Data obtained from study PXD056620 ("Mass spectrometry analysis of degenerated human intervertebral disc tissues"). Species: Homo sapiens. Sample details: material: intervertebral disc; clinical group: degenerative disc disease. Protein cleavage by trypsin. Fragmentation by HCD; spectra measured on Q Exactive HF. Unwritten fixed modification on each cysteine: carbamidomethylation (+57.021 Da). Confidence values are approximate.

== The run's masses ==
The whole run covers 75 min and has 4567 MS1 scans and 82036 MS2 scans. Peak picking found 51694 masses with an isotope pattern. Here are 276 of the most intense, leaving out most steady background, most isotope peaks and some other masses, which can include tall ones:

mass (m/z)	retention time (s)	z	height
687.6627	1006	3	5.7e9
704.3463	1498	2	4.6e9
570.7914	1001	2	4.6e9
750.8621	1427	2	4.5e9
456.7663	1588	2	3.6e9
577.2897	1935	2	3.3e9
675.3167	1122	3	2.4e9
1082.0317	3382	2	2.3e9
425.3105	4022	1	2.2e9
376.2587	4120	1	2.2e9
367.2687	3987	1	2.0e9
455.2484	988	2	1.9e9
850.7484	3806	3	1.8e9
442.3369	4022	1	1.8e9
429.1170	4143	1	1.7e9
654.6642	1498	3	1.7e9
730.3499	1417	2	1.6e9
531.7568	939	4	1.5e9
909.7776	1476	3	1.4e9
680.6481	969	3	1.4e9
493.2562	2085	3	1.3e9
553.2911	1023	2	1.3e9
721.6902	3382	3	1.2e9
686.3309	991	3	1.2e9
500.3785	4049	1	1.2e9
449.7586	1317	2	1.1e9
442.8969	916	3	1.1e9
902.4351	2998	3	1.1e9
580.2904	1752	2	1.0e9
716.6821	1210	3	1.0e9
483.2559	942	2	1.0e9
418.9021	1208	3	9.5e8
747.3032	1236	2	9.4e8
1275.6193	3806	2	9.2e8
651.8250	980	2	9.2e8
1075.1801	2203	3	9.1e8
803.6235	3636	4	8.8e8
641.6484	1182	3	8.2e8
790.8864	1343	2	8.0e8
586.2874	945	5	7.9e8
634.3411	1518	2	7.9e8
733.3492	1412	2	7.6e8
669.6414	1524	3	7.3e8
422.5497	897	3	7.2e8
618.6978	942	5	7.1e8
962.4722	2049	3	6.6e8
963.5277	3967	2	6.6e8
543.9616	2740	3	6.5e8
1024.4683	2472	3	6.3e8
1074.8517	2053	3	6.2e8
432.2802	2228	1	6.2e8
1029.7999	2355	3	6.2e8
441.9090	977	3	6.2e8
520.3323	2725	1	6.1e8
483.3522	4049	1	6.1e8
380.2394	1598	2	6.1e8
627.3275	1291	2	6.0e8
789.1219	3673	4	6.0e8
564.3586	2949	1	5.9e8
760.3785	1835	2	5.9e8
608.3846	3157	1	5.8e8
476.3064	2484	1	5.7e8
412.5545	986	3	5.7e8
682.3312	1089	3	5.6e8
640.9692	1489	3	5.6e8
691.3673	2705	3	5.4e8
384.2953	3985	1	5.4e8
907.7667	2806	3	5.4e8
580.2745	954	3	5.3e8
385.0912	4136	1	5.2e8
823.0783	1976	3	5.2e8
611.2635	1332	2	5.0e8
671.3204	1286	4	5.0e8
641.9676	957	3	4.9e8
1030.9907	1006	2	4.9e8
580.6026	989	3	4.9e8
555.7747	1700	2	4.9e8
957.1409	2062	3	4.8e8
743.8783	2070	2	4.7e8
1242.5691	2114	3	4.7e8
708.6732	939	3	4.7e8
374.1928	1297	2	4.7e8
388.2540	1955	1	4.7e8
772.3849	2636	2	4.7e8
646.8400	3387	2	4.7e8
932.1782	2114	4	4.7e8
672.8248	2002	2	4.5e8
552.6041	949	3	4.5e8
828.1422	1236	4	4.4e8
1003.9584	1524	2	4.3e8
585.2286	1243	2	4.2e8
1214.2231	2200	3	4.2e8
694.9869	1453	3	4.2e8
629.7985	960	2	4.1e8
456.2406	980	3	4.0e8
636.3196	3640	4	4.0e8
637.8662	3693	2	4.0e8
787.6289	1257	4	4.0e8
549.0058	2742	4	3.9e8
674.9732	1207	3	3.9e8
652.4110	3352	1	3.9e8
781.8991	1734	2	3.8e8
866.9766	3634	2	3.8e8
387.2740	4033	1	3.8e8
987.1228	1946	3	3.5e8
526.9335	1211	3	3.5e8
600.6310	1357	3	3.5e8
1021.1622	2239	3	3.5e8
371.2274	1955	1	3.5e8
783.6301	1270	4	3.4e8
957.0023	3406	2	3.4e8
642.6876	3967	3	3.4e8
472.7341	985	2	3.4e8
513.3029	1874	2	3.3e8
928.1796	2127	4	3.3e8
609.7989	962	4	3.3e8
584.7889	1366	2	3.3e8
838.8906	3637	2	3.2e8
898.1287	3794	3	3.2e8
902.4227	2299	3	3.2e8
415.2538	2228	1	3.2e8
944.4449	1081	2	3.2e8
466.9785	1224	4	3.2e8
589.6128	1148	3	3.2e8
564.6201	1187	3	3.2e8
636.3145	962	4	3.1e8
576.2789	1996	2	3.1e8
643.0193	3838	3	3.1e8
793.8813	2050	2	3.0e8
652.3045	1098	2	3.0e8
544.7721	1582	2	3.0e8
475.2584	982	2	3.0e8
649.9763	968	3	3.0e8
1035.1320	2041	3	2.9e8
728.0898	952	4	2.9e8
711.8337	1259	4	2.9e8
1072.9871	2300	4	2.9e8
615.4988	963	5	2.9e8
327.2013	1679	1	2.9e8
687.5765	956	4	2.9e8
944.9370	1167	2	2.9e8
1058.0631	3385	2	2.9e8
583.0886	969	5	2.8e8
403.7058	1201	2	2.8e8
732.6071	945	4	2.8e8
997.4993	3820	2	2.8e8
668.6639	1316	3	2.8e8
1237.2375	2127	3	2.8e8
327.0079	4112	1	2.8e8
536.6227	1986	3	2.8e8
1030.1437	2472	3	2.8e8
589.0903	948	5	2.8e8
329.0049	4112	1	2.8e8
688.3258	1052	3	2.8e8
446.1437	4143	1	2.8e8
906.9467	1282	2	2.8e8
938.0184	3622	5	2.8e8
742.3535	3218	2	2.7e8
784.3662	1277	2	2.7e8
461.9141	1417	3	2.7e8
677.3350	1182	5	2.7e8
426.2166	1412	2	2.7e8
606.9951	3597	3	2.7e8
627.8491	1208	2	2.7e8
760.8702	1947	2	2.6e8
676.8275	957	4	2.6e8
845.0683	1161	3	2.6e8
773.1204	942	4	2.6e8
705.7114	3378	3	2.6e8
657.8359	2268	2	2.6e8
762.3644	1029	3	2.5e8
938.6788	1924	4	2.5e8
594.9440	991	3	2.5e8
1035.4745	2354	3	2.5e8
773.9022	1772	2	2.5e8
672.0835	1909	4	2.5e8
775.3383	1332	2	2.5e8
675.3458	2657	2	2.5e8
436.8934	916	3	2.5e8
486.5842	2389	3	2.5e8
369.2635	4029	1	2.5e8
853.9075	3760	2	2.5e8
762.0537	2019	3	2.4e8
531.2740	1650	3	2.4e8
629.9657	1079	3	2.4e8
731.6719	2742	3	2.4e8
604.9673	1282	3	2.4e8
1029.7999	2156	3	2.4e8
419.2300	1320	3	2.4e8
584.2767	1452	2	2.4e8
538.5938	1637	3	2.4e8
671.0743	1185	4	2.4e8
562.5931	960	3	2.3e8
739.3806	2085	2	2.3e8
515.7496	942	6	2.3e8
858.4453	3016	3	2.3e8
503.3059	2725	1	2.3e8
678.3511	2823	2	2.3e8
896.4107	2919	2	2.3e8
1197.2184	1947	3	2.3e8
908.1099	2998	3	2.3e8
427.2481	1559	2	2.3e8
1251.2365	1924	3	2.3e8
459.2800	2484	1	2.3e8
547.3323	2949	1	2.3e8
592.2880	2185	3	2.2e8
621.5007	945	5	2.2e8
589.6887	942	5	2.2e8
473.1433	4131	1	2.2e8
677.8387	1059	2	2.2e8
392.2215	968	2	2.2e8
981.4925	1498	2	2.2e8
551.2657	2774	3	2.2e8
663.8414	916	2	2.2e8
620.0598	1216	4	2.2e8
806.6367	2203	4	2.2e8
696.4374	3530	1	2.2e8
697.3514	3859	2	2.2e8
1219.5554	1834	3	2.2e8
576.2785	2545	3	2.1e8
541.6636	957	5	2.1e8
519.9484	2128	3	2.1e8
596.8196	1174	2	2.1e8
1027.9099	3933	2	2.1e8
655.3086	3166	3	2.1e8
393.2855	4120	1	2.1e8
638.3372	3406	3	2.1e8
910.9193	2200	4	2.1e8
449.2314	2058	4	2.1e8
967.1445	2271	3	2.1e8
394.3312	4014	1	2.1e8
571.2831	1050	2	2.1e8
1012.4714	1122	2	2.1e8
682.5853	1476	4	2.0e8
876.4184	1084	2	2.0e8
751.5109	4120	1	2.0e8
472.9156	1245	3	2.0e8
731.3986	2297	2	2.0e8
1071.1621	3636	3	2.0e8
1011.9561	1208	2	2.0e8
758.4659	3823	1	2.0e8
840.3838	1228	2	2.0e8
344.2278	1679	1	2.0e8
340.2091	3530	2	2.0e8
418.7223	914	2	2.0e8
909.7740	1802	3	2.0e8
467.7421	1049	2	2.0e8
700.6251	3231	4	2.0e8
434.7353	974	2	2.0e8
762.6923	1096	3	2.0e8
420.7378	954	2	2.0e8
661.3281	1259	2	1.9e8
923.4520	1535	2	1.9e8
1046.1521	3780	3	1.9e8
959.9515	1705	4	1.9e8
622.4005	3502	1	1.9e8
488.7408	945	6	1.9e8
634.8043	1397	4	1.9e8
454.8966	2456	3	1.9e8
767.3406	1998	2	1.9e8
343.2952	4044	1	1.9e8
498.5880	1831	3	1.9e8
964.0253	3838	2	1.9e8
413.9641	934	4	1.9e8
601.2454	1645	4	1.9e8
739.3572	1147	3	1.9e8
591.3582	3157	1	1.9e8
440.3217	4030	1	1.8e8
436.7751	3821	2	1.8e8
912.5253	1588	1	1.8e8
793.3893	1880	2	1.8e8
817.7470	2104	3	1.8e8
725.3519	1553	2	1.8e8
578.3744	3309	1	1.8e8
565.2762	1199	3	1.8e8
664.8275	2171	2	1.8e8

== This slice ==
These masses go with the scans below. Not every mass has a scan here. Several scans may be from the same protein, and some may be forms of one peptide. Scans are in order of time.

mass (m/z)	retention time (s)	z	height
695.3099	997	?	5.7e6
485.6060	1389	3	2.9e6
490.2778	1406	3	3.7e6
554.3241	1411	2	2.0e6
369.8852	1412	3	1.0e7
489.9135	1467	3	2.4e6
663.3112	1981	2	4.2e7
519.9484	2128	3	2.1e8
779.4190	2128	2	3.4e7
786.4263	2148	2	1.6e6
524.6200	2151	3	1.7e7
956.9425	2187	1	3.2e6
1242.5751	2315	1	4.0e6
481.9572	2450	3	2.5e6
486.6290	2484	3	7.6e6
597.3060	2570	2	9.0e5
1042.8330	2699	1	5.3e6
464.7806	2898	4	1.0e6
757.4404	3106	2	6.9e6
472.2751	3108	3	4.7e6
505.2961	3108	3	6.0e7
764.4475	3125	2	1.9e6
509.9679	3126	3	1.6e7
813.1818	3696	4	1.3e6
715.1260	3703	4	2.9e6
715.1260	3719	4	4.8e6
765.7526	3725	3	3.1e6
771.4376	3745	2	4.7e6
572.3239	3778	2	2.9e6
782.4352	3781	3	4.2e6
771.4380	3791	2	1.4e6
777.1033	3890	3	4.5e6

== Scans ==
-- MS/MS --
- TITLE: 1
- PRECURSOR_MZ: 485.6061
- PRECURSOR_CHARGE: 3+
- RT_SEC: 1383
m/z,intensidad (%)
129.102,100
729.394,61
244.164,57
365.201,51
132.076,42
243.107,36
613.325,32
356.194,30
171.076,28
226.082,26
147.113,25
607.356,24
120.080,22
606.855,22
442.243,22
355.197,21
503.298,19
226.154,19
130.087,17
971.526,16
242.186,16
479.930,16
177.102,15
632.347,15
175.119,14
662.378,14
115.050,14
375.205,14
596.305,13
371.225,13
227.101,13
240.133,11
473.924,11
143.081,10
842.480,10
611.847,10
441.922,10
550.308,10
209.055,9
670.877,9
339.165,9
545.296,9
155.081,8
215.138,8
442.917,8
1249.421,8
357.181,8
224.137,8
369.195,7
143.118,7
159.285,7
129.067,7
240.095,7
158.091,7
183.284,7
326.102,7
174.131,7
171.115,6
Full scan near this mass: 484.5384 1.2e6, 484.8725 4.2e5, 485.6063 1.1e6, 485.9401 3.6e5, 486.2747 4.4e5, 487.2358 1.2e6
Matched peaks: 147.113 y1 | 244.164 y2 | 375.205 y3 | 503.298 y4 | 632.347 y5 | 729.394 y6 | 365.201 y6²⁺ | 842.480 y7 | 971.526 y8 | 550.308 y9²⁺ | 606.855 y10²⁺ | 670.877 y11²⁺ | 243.107 b2 | 356.194 b3 | 613.325 b5 | 129.102 y1-H2O | 130.087 y1-NH3 | 226.154 y2-H2O | 662.378 y11-NH3²⁺ | 226.082 b2-NH3 | 339.165 b3-NH3 | 596.305 b5-NH3 | 355.197 b6-NH3²⁺ | 479.930 precursor-NH3³⁺ | 227.101 int PE | 242.186 int LK | 371.225 int LKE | 607.356 y10²⁺ isotope
Possible sequences: {"NQLKELPEKMPK": "secure, 99%"}
Protein: Decorin (DCN, P07585)

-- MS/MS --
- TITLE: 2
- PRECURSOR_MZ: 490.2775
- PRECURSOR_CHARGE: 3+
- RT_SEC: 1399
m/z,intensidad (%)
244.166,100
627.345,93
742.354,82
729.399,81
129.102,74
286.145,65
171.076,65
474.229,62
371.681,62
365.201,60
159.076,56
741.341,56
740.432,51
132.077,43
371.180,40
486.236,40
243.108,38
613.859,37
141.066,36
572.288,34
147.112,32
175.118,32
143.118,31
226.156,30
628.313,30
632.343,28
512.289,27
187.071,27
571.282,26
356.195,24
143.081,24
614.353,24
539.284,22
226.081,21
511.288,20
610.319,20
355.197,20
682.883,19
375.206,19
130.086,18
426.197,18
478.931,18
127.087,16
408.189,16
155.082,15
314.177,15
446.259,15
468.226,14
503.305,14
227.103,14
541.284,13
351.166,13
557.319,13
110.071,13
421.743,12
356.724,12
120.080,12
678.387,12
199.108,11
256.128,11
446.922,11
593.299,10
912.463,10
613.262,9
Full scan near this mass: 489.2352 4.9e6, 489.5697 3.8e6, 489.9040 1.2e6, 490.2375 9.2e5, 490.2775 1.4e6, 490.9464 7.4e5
Relative to scan 1, the neutral mass is about 14.01 Da heavier. Shared peaks include scan 1's b3, y1, y2, y3, y4, y5, y6 and y6²⁺. Shifted by that mass, divided by the ion's charge: scan 1's b5 to 627.345, y9²⁺ to 557.319, y10²⁺ to 613.859.
Matched peaks: 147.112 y1 | 244.166 y2 | 375.206 y3 | 503.305 y4 | 632.343 y5 | 729.399 y6 | 365.201 y6²⁺ | 421.743 y7²⁺ | 557.319 y9²⁺ | 613.859 y10²⁺ | 243.108 b2 | 356.195 b3 | 627.345 b5 | 314.177 b5²⁺ | 740.432 b6 | 129.102 y1-H2O | 130.086 y1-NH3 | 226.156 y2-H2O | 226.081 b2-NH3 | 610.319 b5-NH3 | 355.197 int PEK | 486.236 int PEKM
Possible sequences: {"NQLK(me)ELPEKMPK": "favoured, 80%", "NQLKE(me)LPEKMPK": "outside chance, 10%"}
Protein: Decorin (DCN, P07585)

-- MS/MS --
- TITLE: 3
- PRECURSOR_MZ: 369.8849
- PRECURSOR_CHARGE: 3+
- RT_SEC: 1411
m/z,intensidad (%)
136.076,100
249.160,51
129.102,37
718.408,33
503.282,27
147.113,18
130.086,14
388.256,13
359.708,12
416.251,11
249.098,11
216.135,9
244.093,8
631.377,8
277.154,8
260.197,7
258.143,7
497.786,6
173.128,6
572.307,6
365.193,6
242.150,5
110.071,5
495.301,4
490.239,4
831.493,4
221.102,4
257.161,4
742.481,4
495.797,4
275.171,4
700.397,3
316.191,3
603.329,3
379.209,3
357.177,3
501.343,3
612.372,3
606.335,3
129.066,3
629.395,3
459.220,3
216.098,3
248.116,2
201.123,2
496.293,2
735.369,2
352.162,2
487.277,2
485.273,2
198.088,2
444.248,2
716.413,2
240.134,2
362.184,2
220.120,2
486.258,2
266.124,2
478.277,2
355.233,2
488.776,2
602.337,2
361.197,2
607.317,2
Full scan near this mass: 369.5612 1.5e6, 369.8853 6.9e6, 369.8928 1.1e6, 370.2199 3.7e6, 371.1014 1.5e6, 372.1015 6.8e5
Matched peaks: 147.113 y1 | 260.197 y2 | 388.256 y3 | 503.282 y4 | 631.377 y5 | 316.191 y5²⁺ | 718.408 y6 | 359.708 y6²⁺ | 831.493 y7 | 416.251 y7²⁺ | 497.786 y8²⁺ | 277.154 b2 | 129.102 y1-H2O | 130.086 y1-NH3 | 485.273 y4-H2O | 486.258 y4-NH3 | 700.397 y6-H2O | 488.776 y8-H2O²⁺ | 249.160 a2 | 173.128 int LS-CO | 201.123 int LS | 216.098 int N(deam)Q-CO | 216.135 int SK | 242.150 int QL | 244.093 int N(deam)Q | 357.177 int N(deam)QL | 444.248 int LSKN(deam) | 459.220 int SKN(deam)Q | 136.076 imm(Y)
Possible sequences: {"LYLSKN(deam)QLK": "probable, 95%"}
Protein: Decorin (DCN, P07585)

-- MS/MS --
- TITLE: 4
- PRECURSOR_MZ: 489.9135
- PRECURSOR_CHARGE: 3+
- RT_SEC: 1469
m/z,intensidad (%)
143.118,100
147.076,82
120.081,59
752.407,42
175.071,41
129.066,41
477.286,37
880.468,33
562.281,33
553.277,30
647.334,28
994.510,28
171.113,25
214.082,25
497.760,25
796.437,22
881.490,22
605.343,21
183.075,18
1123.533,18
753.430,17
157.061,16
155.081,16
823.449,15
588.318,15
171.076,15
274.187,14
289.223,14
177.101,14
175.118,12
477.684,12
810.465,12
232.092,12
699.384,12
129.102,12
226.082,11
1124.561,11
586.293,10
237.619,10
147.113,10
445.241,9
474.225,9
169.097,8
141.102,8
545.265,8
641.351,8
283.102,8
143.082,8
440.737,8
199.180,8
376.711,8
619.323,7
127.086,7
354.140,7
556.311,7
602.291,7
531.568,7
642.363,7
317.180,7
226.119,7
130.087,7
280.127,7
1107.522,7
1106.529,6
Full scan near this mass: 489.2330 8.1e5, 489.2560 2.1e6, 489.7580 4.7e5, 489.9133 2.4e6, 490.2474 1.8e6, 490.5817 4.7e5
Matched peaks: 147.113 y1 | 289.223 y2 | 477.286 y4 | 605.343 y5 | 752.407 y6 | 376.711 y6²⁺ | 823.449 y7 | 880.468 y8 | 440.737 y8²⁺ | 994.510 y9 | 497.760 y9²⁺ | 562.281 y10²⁺ | 647.334 y12²⁺ | 175.071 b2 | 232.092 b3 | 129.102 y1-H2O | 130.087 y1-NH3 | 588.318 y5-NH3 | 1106.529 y10-NH3 | 553.277 y10-H2O²⁺ | 157.061 b2-H2O | 214.082 b3-H2O | 147.076 a2 | 129.066 int GA | 143.118 int GI-CO | 171.113 int GI | 120.081 imm(F)
Possible sequences: {"SSGIENGAFQGMK(me)K": "probable, 90%"}
Protein: Decorin (DCN, P07585)

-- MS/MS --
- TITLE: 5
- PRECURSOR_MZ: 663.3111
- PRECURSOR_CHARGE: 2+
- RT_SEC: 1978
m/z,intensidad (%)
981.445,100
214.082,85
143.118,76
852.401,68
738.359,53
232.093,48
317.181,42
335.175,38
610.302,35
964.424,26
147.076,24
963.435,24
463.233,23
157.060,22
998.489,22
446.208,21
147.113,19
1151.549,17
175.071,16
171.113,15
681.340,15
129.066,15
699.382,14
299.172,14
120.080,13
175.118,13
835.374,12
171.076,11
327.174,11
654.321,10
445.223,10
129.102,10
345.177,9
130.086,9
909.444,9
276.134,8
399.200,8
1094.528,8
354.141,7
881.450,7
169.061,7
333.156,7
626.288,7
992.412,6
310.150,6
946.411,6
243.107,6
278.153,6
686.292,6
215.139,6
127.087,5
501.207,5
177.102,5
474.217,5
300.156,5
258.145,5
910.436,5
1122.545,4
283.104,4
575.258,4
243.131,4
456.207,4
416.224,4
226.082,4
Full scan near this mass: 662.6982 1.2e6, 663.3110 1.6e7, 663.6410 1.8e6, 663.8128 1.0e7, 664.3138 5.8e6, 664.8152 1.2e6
Against scan 4, this peptide measures about 142.11 Da lighter. The peaks in common include that scan's b2, b3 and y1. Shifted by that mass: scan 4's y4 to 335.175 (y3 here), y5 to 463.233 (y4 here), y6 to 610.302 (y5 here), y7 to 681.340 (y6 here), y8 to 738.359 (y7 here).
Matched peaks: 147.113 y1 | 278.153 y2 | 335.175 y3 | 463.233 y4 | 610.302 y5 | 681.340 y6 | 738.359 y7 | 852.401 y8 | 981.445 y9 | 1094.528 y10 | 1151.549 y11 | 175.071 b2 | 232.093 b3 | 345.177 b4 | 474.217 b5 | 129.102 y1-H2O | 130.086 y1-NH3 | 445.223 y4-H2O | 446.208 y4-NH3 | 835.374 y8-NH3 | 963.435 y9-H2O | 964.424 y9-NH3 | 157.060 b2-H2O | 214.082 b3-H2O | 456.207 b5-H2O | 147.076 a2 | 317.181 a4 | 129.066 int GA | 143.118 int GI-CO | 171.113 int GI | 215.139 int IE-CO | 243.107 int NGA | 243.131 int IE | 258.145 int SGI | 276.134 int FQ | 300.156 int GIE | 333.156 int FQG | 120.080 imm(F)
Possible sequences: {"SSGIENGAFQGMK": "secure, 99%"}
Protein: Decorin (DCN, P07585)

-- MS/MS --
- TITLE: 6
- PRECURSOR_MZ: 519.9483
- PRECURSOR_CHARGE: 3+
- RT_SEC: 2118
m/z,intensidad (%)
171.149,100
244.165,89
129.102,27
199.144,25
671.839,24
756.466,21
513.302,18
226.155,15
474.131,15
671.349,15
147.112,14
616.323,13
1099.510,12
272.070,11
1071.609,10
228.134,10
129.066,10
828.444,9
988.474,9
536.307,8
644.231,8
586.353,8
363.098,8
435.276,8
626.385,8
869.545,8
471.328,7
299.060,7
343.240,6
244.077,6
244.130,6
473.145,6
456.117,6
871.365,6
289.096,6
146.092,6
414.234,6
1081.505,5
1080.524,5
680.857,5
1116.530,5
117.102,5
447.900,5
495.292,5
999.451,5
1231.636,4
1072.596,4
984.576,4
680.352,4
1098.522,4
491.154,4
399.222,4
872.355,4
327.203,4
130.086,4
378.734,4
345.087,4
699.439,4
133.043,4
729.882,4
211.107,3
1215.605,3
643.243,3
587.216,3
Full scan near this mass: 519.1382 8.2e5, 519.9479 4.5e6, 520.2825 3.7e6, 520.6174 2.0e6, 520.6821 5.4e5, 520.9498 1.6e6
Matched peaks: 147.112 y1 | 244.165 y2 | 471.328 y4 | 586.353 y5 | 699.439 y6 | 756.466 y7 | 378.734 y7²⁺ | 869.545 y8 | 435.276 y8²⁺ | 984.576 y9 | 1071.609 y10 | 536.307 y10²⁺ | 1231.636 y11 | 616.323 y11²⁺ | 680.352 y12²⁺ | 729.882 y13²⁺ | 199.144 b2 | 327.203 b3 | 1215.605 b11 | 129.102 y1-H2O | 130.086 y1-NH3 | 226.155 y2-H2O | 671.349 y12-H2O²⁺ | 671.839 y12-NH3²⁺ | 171.149 a2 | 228.134 int VQ | 244.130 int DK | 289.096 int QC | 345.087 int CSD-H2O | 363.098 int CSD | 399.222 int DLGL | 414.234 int GLDK | 491.154 int QCSD | 133.043 imm(C(cam)) | 680.857 y12²⁺ isotope
Possible sequences: {"VVQCSDLGLDKVPK": "secure, 99%"}
Protein: Decorin (DCN, P07585)

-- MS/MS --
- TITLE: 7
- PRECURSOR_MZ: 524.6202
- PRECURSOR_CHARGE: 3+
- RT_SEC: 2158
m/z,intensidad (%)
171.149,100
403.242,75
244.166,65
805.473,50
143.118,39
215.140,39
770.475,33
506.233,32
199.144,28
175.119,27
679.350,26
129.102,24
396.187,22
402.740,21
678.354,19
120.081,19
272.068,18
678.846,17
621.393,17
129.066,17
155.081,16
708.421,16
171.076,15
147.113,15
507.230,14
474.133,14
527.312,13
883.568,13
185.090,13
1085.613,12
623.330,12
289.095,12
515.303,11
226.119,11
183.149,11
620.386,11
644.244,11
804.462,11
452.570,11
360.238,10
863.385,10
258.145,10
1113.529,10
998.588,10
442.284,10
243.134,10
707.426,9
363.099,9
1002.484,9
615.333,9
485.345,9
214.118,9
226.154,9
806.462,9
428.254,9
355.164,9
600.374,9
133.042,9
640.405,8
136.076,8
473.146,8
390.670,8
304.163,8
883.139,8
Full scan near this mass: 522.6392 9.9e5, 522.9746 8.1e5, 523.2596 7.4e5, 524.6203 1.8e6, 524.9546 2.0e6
Relative to scan 6, the neutral mass is about 14.02 Da heavier. The peaks in common include scan 6's b2, y1 and y2. Shifted by that mass, divided by the ion's charge: scan 6's y4 to 485.345, y5 to 600.374, y7 to 770.475, y8 to 883.568, y8²⁺ to 442.284.
Matched peaks: 147.113 y1 | 244.166 y2 | 485.345 y4 | 600.374 y5 | 770.475 y7 | 883.568 y8 | 442.284 y8²⁺ | 998.588 y9 | 1085.613 y10 | 623.330 y11²⁺ | 199.144 b2 | 129.102 y1-H2O | 226.154 y2-H2O | 678.354 y12-H2O²⁺ | 678.846 y12-NH3²⁺ | 171.149 a2 | 363.099 int CSD | 133.042 imm(C(cam)) | 679.350 y12-NH3²⁺ isotope
Possible sequences: {"VVQCSDLGLDK(me)VPK": "probable, 85%", "another sequence or form": "outside chance, 15%"}
Protein: Decorin (DCN, P07585)

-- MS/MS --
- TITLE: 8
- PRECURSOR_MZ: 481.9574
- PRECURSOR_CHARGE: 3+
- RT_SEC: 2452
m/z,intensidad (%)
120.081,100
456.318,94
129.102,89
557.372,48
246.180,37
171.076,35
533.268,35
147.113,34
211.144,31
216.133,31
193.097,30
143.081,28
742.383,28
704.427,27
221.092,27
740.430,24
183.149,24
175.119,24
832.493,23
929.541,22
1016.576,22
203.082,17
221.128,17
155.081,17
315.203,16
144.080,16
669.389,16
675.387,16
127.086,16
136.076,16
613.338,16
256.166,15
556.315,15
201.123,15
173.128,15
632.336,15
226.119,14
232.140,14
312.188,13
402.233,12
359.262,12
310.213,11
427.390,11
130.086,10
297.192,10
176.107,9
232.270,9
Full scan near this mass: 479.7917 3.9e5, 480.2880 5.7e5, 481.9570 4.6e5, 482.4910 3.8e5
Matched peaks: 147.113 y1 | 246.180 y2 | 359.262 y3 | 456.318 y4 | 557.372 y5 | 704.427 y6 | 832.493 y8 | 929.541 y9 | 1016.576 y10 | 201.123 b2 | 669.389 b7 | 740.430 b8 | 129.102 y1-H2O | 130.086 y1-NH3 | 312.188 b3-NH3 | 173.128 a2 | 127.086 int PG-CO | 155.081 int PG | 183.149 int PL-CO | 211.144 int PL | 216.133 int SK | 226.119 int PGA | 297.192 int SKV-H2O | 310.213 int PLV | 315.203 int SKV | 402.233 int SKVS | 120.081 imm(F)
Possible sequences: {"ISKVSPGAFTPLVK": "secure, 99%"}
Protein: Decorin (DCN, P07585)

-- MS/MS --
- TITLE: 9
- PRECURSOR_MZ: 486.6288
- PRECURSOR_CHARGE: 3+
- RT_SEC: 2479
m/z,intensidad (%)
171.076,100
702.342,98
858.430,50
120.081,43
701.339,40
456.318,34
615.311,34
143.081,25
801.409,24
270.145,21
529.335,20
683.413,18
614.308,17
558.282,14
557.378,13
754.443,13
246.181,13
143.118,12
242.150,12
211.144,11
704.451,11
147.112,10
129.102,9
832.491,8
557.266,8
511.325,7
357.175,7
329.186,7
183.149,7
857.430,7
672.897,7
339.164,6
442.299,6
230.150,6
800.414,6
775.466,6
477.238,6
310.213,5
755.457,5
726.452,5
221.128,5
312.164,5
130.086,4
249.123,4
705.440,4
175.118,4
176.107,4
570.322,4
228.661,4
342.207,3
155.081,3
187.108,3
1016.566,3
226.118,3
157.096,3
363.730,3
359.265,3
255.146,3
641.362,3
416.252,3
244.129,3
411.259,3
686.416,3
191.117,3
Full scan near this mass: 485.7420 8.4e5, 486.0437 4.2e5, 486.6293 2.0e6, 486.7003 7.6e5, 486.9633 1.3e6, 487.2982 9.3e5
Relative to scan 8, the neutral mass is about 14.01 Da heavier. The peaks in common include that scan's y1, y2, y3, y4, y8 and y10. Moved by the same mass: scan 8's b7 to 683.413, b8 to 754.443.
Matched peaks: 147.112 y1 | 246.181 y2 | 359.265 y3 | 456.318 y4 | 228.661 y4²⁺ | 775.466 y7 | 832.491 y8 | 1016.566 y10 | 672.897 y13²⁺ | 442.299 b4 | 529.335 b5 | 683.413 b7 | 342.207 b7²⁺ | 754.443 b8 | 129.102 y1-H2O | 130.086 y1-NH3 | 686.416 y6-H2O | 511.325 b5-H2O | 726.452 a8 | 226.118 int PGA | 310.213 int PLV | 411.259 int TPLV | 416.252 int SK(me)VS | 120.081 imm(F)
Possible sequences: {"ISK(me)VSPGAFTPLVK": "probable, 85%", "another sequence or form": "outside chance, 15%"}
Protein: Decorin (DCN, P07585)

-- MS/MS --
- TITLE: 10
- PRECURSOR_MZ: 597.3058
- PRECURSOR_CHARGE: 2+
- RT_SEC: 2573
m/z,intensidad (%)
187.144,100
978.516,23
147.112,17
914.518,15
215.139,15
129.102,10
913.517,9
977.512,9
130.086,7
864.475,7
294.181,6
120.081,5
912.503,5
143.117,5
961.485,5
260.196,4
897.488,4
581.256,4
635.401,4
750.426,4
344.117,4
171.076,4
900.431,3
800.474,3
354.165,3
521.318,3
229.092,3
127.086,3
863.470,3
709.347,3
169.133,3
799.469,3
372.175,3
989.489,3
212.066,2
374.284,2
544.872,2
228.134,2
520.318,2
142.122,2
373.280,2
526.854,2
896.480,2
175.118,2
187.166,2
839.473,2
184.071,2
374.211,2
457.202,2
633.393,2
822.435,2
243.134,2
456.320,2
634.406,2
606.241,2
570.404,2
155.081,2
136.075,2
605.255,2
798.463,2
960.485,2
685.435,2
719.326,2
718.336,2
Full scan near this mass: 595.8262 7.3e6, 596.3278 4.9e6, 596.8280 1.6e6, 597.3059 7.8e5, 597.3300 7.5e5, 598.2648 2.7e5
Matched peaks: 147.112 y1 | 294.181 y2 | 581.256 y5 | 709.347 y6 | 822.435 y7 | 243.134 b2 | 372.175 b3 | 900.431 b8 | 129.102 y1-H2O | 130.086 y1-NH3 | 354.165 b3-H2O | 215.139 a2 | 120.081 imm(F)
Possible sequences: {"(fo)-ITEIKDGDFK": "probable, 85%", "another sequence or form": "outside chance, 15%"}
Protein: Decorin (DCN, P07585)

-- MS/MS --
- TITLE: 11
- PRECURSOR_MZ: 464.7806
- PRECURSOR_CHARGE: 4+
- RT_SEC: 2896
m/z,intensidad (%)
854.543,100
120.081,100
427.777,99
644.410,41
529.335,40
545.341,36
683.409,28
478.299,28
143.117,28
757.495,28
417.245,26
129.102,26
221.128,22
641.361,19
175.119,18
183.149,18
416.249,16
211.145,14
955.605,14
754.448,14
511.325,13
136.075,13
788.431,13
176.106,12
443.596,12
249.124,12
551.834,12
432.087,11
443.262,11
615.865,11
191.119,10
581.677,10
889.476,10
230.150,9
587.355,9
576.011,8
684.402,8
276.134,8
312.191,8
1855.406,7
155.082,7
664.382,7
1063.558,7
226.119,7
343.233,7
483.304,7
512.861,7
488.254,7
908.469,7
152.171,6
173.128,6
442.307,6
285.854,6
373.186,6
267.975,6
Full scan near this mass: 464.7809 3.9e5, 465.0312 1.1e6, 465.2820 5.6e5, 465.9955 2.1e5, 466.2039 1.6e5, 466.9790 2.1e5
Relative to scan 9, the neutral mass is about 398.23 Da heavier. The peaks in common include that scan's b4, b5, b7 and b8. Shifted by that mass, divided by the ion's charge: scan 9's y1 to 545.341 (y4 here), y2 to 644.410 (y5 here), y3 to 757.495 (y6 here), y4 to 854.543 (y7 here), y4²⁺ to 427.777 (y7²⁺ here).
Matched peaks: 175.119 y1 | 417.245 y3 | 545.341 y4 | 644.410 y5 | 757.495 y6 | 854.543 y7 | 427.777 y7²⁺ | 955.605 y8 | 478.299 y8²⁺ | 551.834 y9²⁺ | 587.355 y10²⁺ | 615.865 y11²⁺ | 664.382 y12²⁺ | 443.262 y12³⁺ | 581.677 y16³⁺ | 343.233 b3 | 442.307 b4 | 529.335 b5 | 683.409 b7 | 754.448 b8 | 511.325 b5-H2O | 173.128 a2 | 155.082 int PG | 183.149 int PL-CO | 211.145 int PL | 221.128 int FT-CO | 226.119 int PGA | 230.150 int SK(me) | 249.124 int FT | 276.134 int GAF | 312.191 int TPL | 373.186 int PGAF | 416.249 int SK(me)VS | 120.081 imm(F) | 443.596 y12³⁺ isotope
Possible sequences: {"ISK(me)VSPGAFTPLVKLER": "probable, 85%", "another sequence or form": "outside chance, 15%"}
Protein: Decorin (DCN, P07585)

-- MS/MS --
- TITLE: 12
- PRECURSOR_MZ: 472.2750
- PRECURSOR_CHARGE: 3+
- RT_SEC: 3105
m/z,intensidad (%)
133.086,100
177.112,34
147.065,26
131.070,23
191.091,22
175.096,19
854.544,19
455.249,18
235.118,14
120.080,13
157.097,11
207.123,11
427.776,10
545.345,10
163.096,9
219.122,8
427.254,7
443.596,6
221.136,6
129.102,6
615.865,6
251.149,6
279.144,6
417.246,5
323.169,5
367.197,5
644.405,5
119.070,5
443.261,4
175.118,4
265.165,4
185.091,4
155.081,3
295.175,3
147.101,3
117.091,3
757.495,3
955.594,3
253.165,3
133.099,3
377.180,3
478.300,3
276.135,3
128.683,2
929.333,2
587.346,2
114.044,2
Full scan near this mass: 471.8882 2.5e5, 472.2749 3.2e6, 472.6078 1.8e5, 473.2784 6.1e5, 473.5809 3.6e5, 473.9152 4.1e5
Against scan 11, this peptide measures about 441.29 Da lighter. Shared peaks include scan 11's y6, y7, y7²⁺, y8, y8²⁺, y10²⁺, y11²⁺ and y12³⁺.
Matched peaks: 175.118 y1 | 417.246 y3 | 545.345 y4 | 644.405 y5 | 757.495 y6 | 854.544 y7 | 427.776 y7²⁺ | 955.594 y8 | 478.300 y8²⁺ | 587.346 y10²⁺ | 615.865 y11²⁺ | 443.261 y12³⁺ | 185.091 b2 | 157.097 a2 | 276.135 int GAF | 377.180 int GAFT | 120.080 imm(F) | 443.596 y12³⁺ isotope
Possible sequences: {"SPGAFTPLVKLER": "secure, 99%"}
Protein: Decorin (DCN, P07585)

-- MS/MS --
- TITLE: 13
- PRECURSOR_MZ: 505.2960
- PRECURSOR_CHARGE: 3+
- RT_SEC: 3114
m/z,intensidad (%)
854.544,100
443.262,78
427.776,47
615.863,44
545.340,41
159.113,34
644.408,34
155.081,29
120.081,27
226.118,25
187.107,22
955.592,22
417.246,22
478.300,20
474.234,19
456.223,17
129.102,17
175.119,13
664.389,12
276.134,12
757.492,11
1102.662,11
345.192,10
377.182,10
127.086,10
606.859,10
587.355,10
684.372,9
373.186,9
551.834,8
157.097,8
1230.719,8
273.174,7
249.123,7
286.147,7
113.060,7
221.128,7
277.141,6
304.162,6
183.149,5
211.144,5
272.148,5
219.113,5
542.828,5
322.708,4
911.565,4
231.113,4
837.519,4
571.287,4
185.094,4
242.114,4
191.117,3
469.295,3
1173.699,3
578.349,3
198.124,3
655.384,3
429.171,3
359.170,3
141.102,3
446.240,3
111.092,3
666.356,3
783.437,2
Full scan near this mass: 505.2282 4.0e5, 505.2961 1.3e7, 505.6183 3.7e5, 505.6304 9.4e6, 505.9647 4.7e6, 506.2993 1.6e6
Compared with scan 12, the neutral mass is about 99.06 Da heavier. The two peak together, so the shorter may have broken off the longer in the ion source. Shared peaks include scan 12's y6, y7, y7²⁺, y8, y8²⁺, y10²⁺, y11²⁺ and y12³⁺.
Matched peaks: 175.119 y1 | 304.162 y2 | 417.246 y3 | 545.340 y4 | 273.174 y4²⁺ | 644.408 y5 | 322.708 y5²⁺ | 757.492 y6 | 854.544 y7 | 427.776 y7²⁺ | 955.592 y8 | 478.300 y8²⁺ | 1102.662 y9 | 551.834 y9²⁺ | 1173.699 y10 | 587.355 y10²⁺ | 1230.719 y11 | 615.863 y11²⁺ | 664.389 y12²⁺ | 443.262 y12³⁺ | 187.107 b2 | 837.519 y7-NH3 | 469.295 y8-H2O²⁺ | 542.828 y9-H2O²⁺ | 578.349 y10-H2O²⁺ | 606.859 y11-H2O²⁺ | 655.384 y12-H2O²⁺ | 159.113 a2 | 127.086 int PG-CO | 155.081 int PG | 157.097 int SP-CO | 183.149 int PL-CO | 185.094 int SP | 191.117 int AF-CO | 211.144 int PL | 219.113 int AF | 221.128 int FT-CO | 226.118 int PGA | 231.113 int FT-H2O | 242.114 int SPG | 249.123 int FT | 276.134 int GAF | 373.186 int PGAF | 377.182 int GAFT | 474.234 int PGAFT | 571.287 int PGAFTP | 120.081 imm(F)
Possible sequences: {"VSPGAFTPLVKLER": "secure, 99%"}
Protein: Decorin (DCN, P07585)

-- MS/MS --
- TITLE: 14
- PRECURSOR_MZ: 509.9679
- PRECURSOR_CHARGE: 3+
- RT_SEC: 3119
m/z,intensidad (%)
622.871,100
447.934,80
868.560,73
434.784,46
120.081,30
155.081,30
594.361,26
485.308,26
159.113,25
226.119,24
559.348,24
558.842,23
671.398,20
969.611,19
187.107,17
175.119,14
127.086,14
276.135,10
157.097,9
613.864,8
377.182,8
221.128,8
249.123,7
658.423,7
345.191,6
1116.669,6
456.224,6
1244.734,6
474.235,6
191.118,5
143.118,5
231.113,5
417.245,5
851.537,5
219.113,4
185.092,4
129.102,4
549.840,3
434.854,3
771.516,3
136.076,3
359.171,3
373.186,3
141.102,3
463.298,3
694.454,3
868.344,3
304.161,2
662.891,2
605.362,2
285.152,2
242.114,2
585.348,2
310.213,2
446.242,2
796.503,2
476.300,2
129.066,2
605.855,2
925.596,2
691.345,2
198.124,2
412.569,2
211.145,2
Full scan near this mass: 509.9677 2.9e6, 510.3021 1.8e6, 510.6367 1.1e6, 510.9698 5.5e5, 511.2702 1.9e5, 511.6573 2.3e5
Compared with scan 13, this peptide measures about 14.02 Da heavier. Shared peaks include that scan's b2, y1, y2 and y3. Shifted by that mass, divided by the ion's charge: that scan's y5 to 658.423, y7 to 868.560, y7²⁺ to 434.784, y8 to 969.611, y8²⁺ to 485.308.
Matched peaks: 175.119 y1 | 304.161 y2 | 417.245 y3 | 658.423 y5 | 868.560 y7 | 434.784 y7²⁺ | 969.611 y8 | 485.308 y8²⁺ | 1116.669 y9 | 558.842 y9²⁺ | 594.361 y10²⁺ | 1244.734 y11 | 622.871 y11²⁺ | 671.398 y12²⁺ | 447.934 y12³⁺ | 187.107 b2 | 851.537 y7-NH3 | 476.300 y8-H2O²⁺ | 549.840 y9-H2O²⁺ | 613.864 y11-H2O²⁺ | 159.113 a2 | 127.086 int PG-CO | 129.066 int GA | 155.081 int PG | 157.097 int SP-CO | 185.092 int SP | 191.118 int AF-CO | 211.145 int PL | 219.113 int AF | 221.128 int FT-CO | 226.119 int PGA | 231.113 int FT-H2O | 242.114 int SPG | 249.123 int FT | 276.135 int GAF | 310.213 int PLV | 373.186 int PGAF | 377.182 int GAFT | 474.235 int PGAFT | 694.454 int PLVK(me)LE | 120.081 imm(F) | 559.348 y9²⁺ isotope
Possible sequences: {"VSPGAFTPLVK(me)LER": "probable, 90%"}
Protein: Decorin (DCN, P07585)

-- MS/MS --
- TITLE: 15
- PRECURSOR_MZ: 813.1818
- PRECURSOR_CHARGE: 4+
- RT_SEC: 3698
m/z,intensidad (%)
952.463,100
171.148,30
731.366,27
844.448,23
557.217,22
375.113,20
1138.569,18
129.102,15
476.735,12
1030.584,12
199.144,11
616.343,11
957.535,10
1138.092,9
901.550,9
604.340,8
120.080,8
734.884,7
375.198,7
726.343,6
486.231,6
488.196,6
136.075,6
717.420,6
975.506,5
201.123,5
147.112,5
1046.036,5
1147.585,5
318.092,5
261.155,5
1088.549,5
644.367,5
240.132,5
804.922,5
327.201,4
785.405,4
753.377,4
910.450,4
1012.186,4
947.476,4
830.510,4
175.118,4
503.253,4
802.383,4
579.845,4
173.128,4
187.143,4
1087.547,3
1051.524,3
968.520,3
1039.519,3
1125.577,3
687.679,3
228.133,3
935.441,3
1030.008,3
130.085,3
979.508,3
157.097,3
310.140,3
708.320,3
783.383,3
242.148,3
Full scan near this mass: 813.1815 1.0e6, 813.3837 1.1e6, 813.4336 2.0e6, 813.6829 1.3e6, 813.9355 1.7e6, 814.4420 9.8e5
Against scan 6, the neutral mass is about 1691.88 Da heavier. Shared peaks include that scan's b2, b3 and y1.
Matched peaks: 147.112 y1 | 261.155 y2 | 375.198 y3 | 503.253 y4 | 616.343 y5 | 731.366 y6 | 844.448 y7 | 957.535 y8 | 734.884 y13²⁺ | 968.520 y17²⁺ | 199.144 b2 | 327.201 b3 | 802.383 b7 | 1046.036 b19²⁺ | 129.102 y1-H2O | 130.085 y1-NH3 | 486.231 y4-NH3 | 1087.547 b20-H2O²⁺ | 1138.092 b21-H2O²⁺ | 1138.569 b21-NH3²⁺ | 171.148 a2 | 310.140 int PPD
Possible sequences: {"VVQCSDLGLDKVPK(me)DLPPDTTLLDLQNNK": "favoured, 70%", "VVQCSDLGLDK(me)VPKDLPPDTTLLDLQNNK": "outside chance, 5%", "VVQCSDLGLDKVPKD(me)LPPDTTLLDLQNNK": "outside chance, 5%", "another sequence or form": "outside chance, 20%"}
Protein: Decorin (DCN, P07585)

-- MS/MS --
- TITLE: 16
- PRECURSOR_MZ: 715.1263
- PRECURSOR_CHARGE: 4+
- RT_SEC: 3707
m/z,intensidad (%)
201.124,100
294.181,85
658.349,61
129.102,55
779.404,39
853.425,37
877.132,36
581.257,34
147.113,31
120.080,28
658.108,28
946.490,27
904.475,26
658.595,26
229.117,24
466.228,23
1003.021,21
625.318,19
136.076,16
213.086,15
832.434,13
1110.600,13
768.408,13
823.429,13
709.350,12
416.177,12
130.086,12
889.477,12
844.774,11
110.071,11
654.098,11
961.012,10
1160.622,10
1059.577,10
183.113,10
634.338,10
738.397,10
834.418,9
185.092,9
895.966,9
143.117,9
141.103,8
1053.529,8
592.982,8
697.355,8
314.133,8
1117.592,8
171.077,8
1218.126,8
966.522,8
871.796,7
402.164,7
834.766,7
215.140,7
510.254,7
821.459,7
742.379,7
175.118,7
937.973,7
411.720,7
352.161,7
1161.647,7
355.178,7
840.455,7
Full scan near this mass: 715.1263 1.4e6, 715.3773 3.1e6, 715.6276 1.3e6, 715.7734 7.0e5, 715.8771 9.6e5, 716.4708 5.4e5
Against scan 10, the neutral mass is about 1663.88 Da heavier. Shared peaks include scan 10's y1, y2, y5 and y6.
Matched peaks: 147.113 y1 | 294.181 y2 | 466.228 y4 | 581.257 y5 | 709.350 y6 | 355.178 y6²⁺ | 411.720 y7²⁺ | 768.408 y13²⁺ | 832.434 y14²⁺ | 592.982 y15³⁺ | 946.490 y16²⁺ | 1003.021 y17²⁺ | 1059.577 y18²⁺ | 1160.622 y20²⁺ | 1218.126 y21²⁺ | 844.774 y22³⁺ | 877.132 y23³⁺ | 229.117 b2 | 853.425 b8 | 966.522 b9 | 904.475 b24³⁺ | 129.102 y1-H2O | 130.086 y1-NH3 | 823.429 y14-H2O²⁺ | 937.973 y16-NH3²⁺ | 201.124 a2 | 185.092 int PD-CO | 213.086 int PD | 215.140 int TL | 314.133 int PDT | 416.177 int KDGD | 625.318 int PPDTTL | 120.080 imm(F)
Possible sequences: {"DLPPDTTLLDLQNNK(me)ITEIKDGDFK": "favoured, 70%", "DLPPDTTLLDLQNNKITE(me)IKDGDFK": "outside chance, 10%", "another sequence or form": "outside chance, 20%"}
Protein: Decorin (DCN, P07585)

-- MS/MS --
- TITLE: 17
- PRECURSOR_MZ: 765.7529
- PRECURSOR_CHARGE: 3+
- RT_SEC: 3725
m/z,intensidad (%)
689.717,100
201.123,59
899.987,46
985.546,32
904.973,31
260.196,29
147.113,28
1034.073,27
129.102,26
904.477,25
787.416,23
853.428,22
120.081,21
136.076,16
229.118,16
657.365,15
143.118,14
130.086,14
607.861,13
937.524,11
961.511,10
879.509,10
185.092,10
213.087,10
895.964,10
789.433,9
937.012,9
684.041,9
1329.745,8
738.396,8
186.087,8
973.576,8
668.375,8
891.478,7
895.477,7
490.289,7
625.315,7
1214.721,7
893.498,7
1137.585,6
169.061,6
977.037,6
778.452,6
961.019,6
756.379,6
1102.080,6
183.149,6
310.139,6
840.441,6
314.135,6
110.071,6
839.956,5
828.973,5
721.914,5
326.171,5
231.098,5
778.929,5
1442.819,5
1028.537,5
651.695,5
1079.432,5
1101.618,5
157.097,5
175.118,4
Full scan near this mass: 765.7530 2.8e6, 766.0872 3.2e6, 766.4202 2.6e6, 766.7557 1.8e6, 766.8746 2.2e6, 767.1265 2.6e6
Matched peaks: 147.113 y1 | 260.196 y2 | 490.289 y4 | 973.576 y8 | 1101.618 y9 | 1214.721 y10 | 607.861 y10²⁺ | 1329.745 y11 | 1442.819 y12 | 721.914 y12²⁺ | 778.452 y13²⁺ | 828.973 y14²⁺ | 879.509 y15²⁺ | 937.012 y16²⁺ | 985.546 y17²⁺ | 657.365 y17³⁺ | 1034.073 y18²⁺ | 689.717 y18³⁺ | 229.118 b2 | 326.171 b3 | 853.428 b8 | 129.102 y1-H2O | 130.086 y1-NH3 | 977.037 y17-NH3²⁺ | 201.123 a2 | 310.139 int PPD | 314.135 int PDT | 625.315 int PPDTTL
Possible sequences: {"DLPPDTTLLDLQNNK(me)ITEIK": "probable, 85%", "another sequence or form": "outside chance, 15%"}
Protein: Decorin (DCN, P07585)

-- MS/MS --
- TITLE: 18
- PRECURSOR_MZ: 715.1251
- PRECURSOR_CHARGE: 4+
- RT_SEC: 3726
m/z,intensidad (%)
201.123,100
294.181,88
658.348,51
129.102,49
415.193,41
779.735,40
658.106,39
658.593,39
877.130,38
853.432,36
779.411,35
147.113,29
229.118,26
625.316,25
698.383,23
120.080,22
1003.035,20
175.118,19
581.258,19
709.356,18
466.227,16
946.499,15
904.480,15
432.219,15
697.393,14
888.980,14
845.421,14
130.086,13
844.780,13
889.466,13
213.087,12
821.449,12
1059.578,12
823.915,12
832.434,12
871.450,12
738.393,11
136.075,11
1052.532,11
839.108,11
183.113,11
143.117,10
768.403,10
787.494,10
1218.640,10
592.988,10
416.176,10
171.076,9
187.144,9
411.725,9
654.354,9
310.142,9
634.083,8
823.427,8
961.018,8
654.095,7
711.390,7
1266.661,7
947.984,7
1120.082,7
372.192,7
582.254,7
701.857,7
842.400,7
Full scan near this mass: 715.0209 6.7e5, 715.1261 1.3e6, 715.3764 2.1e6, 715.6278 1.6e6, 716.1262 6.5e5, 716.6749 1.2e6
Relative to scan 17, the neutral mass is about 562.23 Da heavier. Recurring here: scan 17's b2, b8 and y1. Shifted by that mass, divided by the ion's charge: scan 17's y4 to 1052.532 (y9 here), y10²⁺ to 888.980 (y15²⁺ here), y12²⁺ to 1003.035 (y17²⁺ here), y13²⁺ to 1059.578 (y18²⁺ here), y17²⁺ to 1266.661 (y22²⁺ here).
Matched peaks: 147.113 y1 | 294.181 y2 | 466.227 y4 | 581.258 y5 | 709.356 y6 | 411.725 y7²⁺ | 1052.532 y9 | 654.354 y11²⁺ | 711.390 y12²⁺ | 768.403 y13²⁺ | 832.434 y14²⁺ | 888.980 y15²⁺ | 592.988 y15³⁺ | 946.499 y16²⁺ | 1003.035 y17²⁺ | 1059.578 y18²⁺ | 1266.661 y22²⁺ | 844.780 y22³⁺ | 877.130 y23³⁺ | 229.118 b2 | 853.432 b8 | 904.480 b24³⁺ | 129.102 y1-H2O | 130.086 y1-NH3 | 823.427 y14-H2O²⁺ | 823.915 y14-NH3²⁺ | 201.123 a2 | 213.087 int PD | 310.142 int PPD | 416.176 int KDGD | 625.316 int PPDTTL | 120.080 imm(F)
Possible sequences: {"DLPPDTTLLDLQNNK(me)ITEIKDGDFK": "probable, 85%", "another sequence or form": "outside chance, 15%"}
Protein: Decorin (DCN, P07585)

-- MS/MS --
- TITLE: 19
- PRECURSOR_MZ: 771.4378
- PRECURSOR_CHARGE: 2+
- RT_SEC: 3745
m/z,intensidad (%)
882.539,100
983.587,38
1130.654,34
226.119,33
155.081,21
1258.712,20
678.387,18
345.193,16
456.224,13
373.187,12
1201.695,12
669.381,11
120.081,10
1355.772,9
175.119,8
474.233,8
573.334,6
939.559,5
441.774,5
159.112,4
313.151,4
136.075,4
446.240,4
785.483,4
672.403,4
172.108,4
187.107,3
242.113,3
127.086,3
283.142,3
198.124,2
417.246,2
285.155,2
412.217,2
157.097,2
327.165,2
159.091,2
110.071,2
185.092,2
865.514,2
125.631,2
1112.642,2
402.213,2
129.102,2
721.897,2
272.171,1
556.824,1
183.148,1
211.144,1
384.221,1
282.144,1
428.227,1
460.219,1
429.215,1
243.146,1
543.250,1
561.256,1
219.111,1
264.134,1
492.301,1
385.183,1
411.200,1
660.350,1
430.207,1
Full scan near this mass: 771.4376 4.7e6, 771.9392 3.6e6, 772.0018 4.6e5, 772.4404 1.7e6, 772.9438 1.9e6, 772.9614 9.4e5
Compared with scan 13, the neutral mass is about 27.99 Da heavier. Recurring here: scan 13's b2, y1 and y3. Moved by the same mass, divided by the ion's charge: that scan's y4 to 573.334, y5 to 672.403, y6 to 785.483, y7 to 882.539, y7²⁺ to 441.774.
Matched peaks: 175.119 y1 | 417.246 y3 | 573.334 y4 | 672.403 y5 | 785.483 y6 | 882.539 y7 | 441.774 y7²⁺ | 983.587 y8 | 492.301 y8²⁺ | 1130.654 y9 | 1201.695 y10 | 1258.712 y11 | 1355.772 y12 | 678.387 y12²⁺ | 721.897 y13²⁺ | 187.107 b2 | 412.217 b5 | 865.514 y7-NH3 | 1112.642 y9-H2O | 556.824 y9-H2O²⁺ | 669.381 y12-H2O²⁺ | 159.112 a2 | 384.221 a5 | 127.086 int PG-CO | 155.081 int PG | 157.097 int SP-CO | 183.148 int PL-CO | 185.092 int SP | 211.144 int PL | 219.111 int AF | 226.119 int PGA | 242.113 int SPG | 313.151 int SPGA | 373.187 int PGAF | 474.233 int PGAFT | 120.081 imm(F)
Possible sequences: {"VSPGAFTPLVK(fo)LER": "probable, 90%"}
Protein: Decorin (DCN, P07585)

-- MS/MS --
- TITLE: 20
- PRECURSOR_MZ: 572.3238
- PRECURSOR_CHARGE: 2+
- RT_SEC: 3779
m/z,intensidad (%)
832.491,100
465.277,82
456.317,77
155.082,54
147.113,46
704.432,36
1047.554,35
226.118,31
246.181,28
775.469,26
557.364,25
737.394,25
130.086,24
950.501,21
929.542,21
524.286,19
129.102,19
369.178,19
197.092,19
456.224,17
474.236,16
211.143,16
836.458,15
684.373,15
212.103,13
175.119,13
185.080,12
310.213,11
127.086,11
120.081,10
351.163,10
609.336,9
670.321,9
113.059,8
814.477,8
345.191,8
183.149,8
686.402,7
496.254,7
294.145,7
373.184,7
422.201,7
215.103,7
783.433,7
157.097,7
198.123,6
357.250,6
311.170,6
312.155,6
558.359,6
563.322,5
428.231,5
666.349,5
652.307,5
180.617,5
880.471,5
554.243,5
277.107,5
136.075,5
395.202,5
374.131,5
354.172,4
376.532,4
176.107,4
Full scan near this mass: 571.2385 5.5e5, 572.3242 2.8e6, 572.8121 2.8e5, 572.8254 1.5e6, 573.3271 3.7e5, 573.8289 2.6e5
Compared with scan 8, the neutral mass is about 300.22 Da lighter. Recurring here: scan 8's y1, y2, y4, y5, y6, y8 and y9. Shifted by that mass: that scan's b7 to 369.178 (b4 here).
Matched peaks: 147.113 y1 | 246.181 y2 | 456.317 y4 | 557.364 y5 | 704.432 y6 | 775.469 y7 | 832.491 y8 | 929.542 y9 | 465.277 y9²⁺ | 215.103 b2 | 312.155 b3 | 369.178 b4 | 129.102 y1-H2O | 130.086 y1-NH3 | 814.477 y8-H2O | 197.092 b2-H2O | 294.145 b3-H2O | 351.163 b4-H2O | 422.201 b5-H2O | 670.321 b7-H2O | 563.322 precursor-H2O²⁺ | 127.086 int PG-CO | 155.082 int PG | 183.149 int PL-CO | 211.143 int PL | 226.118 int PGA | 310.213 int PLV | 373.184 int PGAF | 474.236 int PGAFT | 120.081 imm(F)
Possible sequences: {"(fo)-VSPGAFTPLVK": "probable, 85%", "another sequence or form": "outside chance, 15%"}
Protein: Decorin (DCN, P07585)

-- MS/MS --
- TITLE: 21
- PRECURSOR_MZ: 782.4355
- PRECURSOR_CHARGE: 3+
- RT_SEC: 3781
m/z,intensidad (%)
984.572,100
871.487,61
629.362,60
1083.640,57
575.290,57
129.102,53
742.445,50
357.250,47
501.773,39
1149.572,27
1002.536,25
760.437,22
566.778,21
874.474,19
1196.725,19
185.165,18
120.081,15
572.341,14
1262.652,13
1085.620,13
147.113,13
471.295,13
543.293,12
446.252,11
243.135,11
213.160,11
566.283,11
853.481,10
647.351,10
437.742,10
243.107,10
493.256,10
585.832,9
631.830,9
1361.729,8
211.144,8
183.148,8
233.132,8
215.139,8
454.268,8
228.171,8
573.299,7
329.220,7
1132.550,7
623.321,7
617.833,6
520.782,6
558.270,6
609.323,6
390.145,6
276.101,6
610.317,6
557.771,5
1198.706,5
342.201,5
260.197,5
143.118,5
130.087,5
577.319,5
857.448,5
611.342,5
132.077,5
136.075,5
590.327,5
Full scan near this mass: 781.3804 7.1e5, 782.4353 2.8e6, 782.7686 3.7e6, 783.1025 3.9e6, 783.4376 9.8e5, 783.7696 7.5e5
Matched peaks: 147.113 y1 | 260.197 y2 | 357.250 y3 | 471.295 y4 | 572.341 y5 | 629.362 y6 | 742.445 y7 | 871.487 y8 | 984.572 y9 | 1083.640 y10 | 1196.725 y11 | 228.171 b2 | 329.220 b3 | 590.327 b5 | 647.351 b6 | 760.437 b7 | 874.474 b8 | 437.742 b8²⁺ | 1002.536 b9 | 501.773 b9²⁺ | 1149.572 b10 | 575.290 b10²⁺ | 1262.652 b11 | 631.830 b11²⁺ | 1361.729 b12 | 129.102 y1-H2O | 130.087 y1-NH3 | 454.268 y4-NH3 | 853.481 y8-H2O | 211.144 b2-NH3 | 573.299 b5-NH3 | 857.448 b8-NH3 | 493.256 b9-NH3²⁺ | 1132.550 b10-NH3 | 566.283 b10-H2O²⁺ | 566.778 b10-NH3²⁺ | 623.321 b11-NH3²⁺ | 185.165 int IV-CO | 213.160 int IV | 215.139 int IE-CO | 243.107 int NQ | 243.135 int IE | 276.101 int QM(ox) | 342.201 int VIE | 390.145 int NQM(ox) | 120.081 imm(F)
Possible sequences: {"KVTFNGLNQM(ox)IVIELGTNPLK": "secure, 99%"}
Protein: Decorin (DCN, P07585)

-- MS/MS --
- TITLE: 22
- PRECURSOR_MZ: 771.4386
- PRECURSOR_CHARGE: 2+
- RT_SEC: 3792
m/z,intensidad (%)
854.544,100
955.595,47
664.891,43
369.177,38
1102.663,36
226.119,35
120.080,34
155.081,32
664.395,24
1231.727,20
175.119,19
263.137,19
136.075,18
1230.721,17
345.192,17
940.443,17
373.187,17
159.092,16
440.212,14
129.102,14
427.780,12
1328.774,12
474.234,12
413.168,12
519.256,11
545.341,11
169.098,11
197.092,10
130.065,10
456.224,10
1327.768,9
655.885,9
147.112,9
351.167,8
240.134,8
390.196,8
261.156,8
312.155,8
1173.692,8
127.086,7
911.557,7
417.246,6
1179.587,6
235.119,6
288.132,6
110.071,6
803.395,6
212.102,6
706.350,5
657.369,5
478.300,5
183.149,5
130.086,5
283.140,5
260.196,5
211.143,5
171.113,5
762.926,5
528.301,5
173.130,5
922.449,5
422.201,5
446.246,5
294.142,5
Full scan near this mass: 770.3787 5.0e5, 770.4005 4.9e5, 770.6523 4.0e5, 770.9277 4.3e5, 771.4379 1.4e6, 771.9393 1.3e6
Relative to scan 13, this peptide measures about 28.00 Da heavier. The peaks in common include scan 13's y7, y7²⁺, y8, y8²⁺, y9, y10, y11 and y12²⁺.
Matched peaks: 175.119 y1 | 417.246 y3 | 545.341 y4 | 854.544 y7 | 427.780 y7²⁺ | 955.595 y8 | 478.300 y8²⁺ | 1102.663 y9 | 1173.692 y10 | 1230.721 y11 | 1327.768 y12 | 664.395 y12²⁺ | 312.155 b3 | 369.177 b4 | 440.212 b5 | 655.885 y12-NH3²⁺ | 197.092 b2-H2O | 294.142 b3-H2O | 351.167 b4-H2O | 422.201 b5-H2O | 762.926 precursor-NH3²⁺ | 127.086 int PG-CO | 155.081 int PG | 183.149 int PL-CO | 211.143 int PL | 226.119 int PGA | 373.187 int PGAF | 474.234 int PGAFT | 120.080 imm(F) | 1231.727 y11 isotope | 1328.774 y12 isotope
Possible sequences: {"(fo)-VSPGAFTPLVKLER": "favoured, 80%", "another sequence or form": "outside chance, 20%"}
Protein: Decorin (DCN, P07585), if the peptide is right

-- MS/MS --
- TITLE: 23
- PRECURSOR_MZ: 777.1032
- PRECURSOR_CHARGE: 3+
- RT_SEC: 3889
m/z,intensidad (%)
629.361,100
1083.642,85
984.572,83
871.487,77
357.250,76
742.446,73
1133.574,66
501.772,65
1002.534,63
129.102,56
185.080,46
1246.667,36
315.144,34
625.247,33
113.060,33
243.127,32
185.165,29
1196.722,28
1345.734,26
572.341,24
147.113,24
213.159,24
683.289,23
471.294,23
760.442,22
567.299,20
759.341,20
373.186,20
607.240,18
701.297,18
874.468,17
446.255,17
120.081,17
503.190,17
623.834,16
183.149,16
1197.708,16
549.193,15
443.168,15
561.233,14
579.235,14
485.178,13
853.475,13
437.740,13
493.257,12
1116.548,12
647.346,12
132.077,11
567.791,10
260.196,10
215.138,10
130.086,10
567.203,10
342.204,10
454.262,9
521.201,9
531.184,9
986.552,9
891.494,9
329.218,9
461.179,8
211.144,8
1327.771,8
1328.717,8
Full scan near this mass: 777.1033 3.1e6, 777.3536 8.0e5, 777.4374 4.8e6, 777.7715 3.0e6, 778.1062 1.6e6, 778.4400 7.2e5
Compared with scan 21, the neutral mass is about 16.00 Da lighter. Recurring here: that scan's y4, y5, y6, y7, y8, y9, y10 and y11. Moved by the same mass, divided by the ion's charge: that scan's b10 to 1133.574, b10²⁺ to 567.299, b11 to 1246.667, b11²⁺ to 623.834, b12 to 1345.734.
Matched peaks: 147.113 y1 | 260.196 y2 | 357.250 y3 | 471.294 y4 | 572.341 y5 | 629.361 y6 | 742.446 y7 | 871.487 y8 | 984.572 y9 | 1083.642 y10 | 1196.722 y11 | 1327.771 y12 | 329.218 b3 | 647.346 b6 | 760.442 b7 | 874.468 b8 | 437.740 b8²⁺ | 1002.534 b9 | 501.772 b9²⁺ | 1133.574 b10 | 567.299 b10²⁺ | 1246.667 b11 | 623.834 b11²⁺ | 1345.734 b12 | 129.102 y1-H2O | 130.086 y1-NH3 | 454.262 y4-NH3 | 853.475 y8-H2O | 211.144 b2-NH3 | 493.257 b9-NH3²⁺ | 1116.548 b10-NH3 | 1328.717 b12-NH3 | 185.165 int IV-CO | 213.159 int IV | 342.204 int VIE | 120.081 imm(F)
Possible sequences: {"KVTFNGLNQMIVIELGTNPLK": "secure, 99%"}
Protein: Decorin (DCN, P07585)

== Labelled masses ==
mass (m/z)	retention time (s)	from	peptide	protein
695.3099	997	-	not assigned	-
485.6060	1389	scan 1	NQLKELPEKMPK	DCN
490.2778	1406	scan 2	NQLK(me)ELPEKMPK (site uncertain)	DCN
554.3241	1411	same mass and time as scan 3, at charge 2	LYLSKN(deam)QLK	DCN
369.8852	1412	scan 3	LYLSKN(deam)QLK	DCN
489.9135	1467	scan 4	SSGIENGAFQGMK(me)K	DCN
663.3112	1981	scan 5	SSGIENGAFQGMK	DCN
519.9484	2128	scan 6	VVQCSDLGLDKVPK	DCN
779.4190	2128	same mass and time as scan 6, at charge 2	VVQCSDLGLDKVPK	DCN
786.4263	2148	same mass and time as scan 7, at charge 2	VVQCSDLGLDK(me)VPK	DCN
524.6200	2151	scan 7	VVQCSDLGLDK(me)VPK	DCN
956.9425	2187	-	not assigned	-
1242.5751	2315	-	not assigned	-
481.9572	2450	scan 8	ISKVSPGAFTPLVK	DCN
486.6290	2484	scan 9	ISK(me)VSPGAFTPLVK	DCN
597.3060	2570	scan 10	(fo)-ITEIKDGDFK	DCN
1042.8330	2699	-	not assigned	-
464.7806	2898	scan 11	ISK(me)VSPGAFTPLVKLER	DCN
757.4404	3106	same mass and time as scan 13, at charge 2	VSPGAFTPLVKLER	DCN
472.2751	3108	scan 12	SPGAFTPLVKLER	DCN
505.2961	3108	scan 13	VSPGAFTPLVKLER	DCN
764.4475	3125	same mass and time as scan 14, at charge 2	VSPGAFTPLVK(me)LER	DCN
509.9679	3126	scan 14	VSPGAFTPLVK(me)LER	DCN
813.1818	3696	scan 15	VVQCSDLGLDKVPK(me)DLPPDTTLLDLQNNK (site uncertain)	DCN
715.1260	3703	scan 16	DLPPDTTLLDLQNNK(me)ITEIKDGDFK (site uncertain)	DCN
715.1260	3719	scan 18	DLPPDTTLLDLQNNK(me)ITEIKDGDFK	DCN
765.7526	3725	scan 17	DLPPDTTLLDLQNNK(me)ITEIK	DCN
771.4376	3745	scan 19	VSPGAFTPLVK(fo)LER	DCN
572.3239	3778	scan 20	(fo)-VSPGAFTPLVK	DCN
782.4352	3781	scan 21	KVTFNGLNQM(ox)IVIELGTNPLK	DCN
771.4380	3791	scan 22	(fo)-VSPGAFTPLVKLER (uncertain)	DCN, if the peptide is right
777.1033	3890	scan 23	KVTFNGLNQMIVIELGTNPLK	DCN

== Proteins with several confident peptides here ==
- Scans 1, 2, 3, 4, 5, 6, 7, 8, 9, 10, 11, 12, 13, 14, 15, 16, 17, 18, 19, 20, 21 and 23: 15 peptides of Decorin (DCN, P07585). These scans cover residues 64-102, 117-150 and 167-201 of its 359 residues. Scan 22 may belong here too.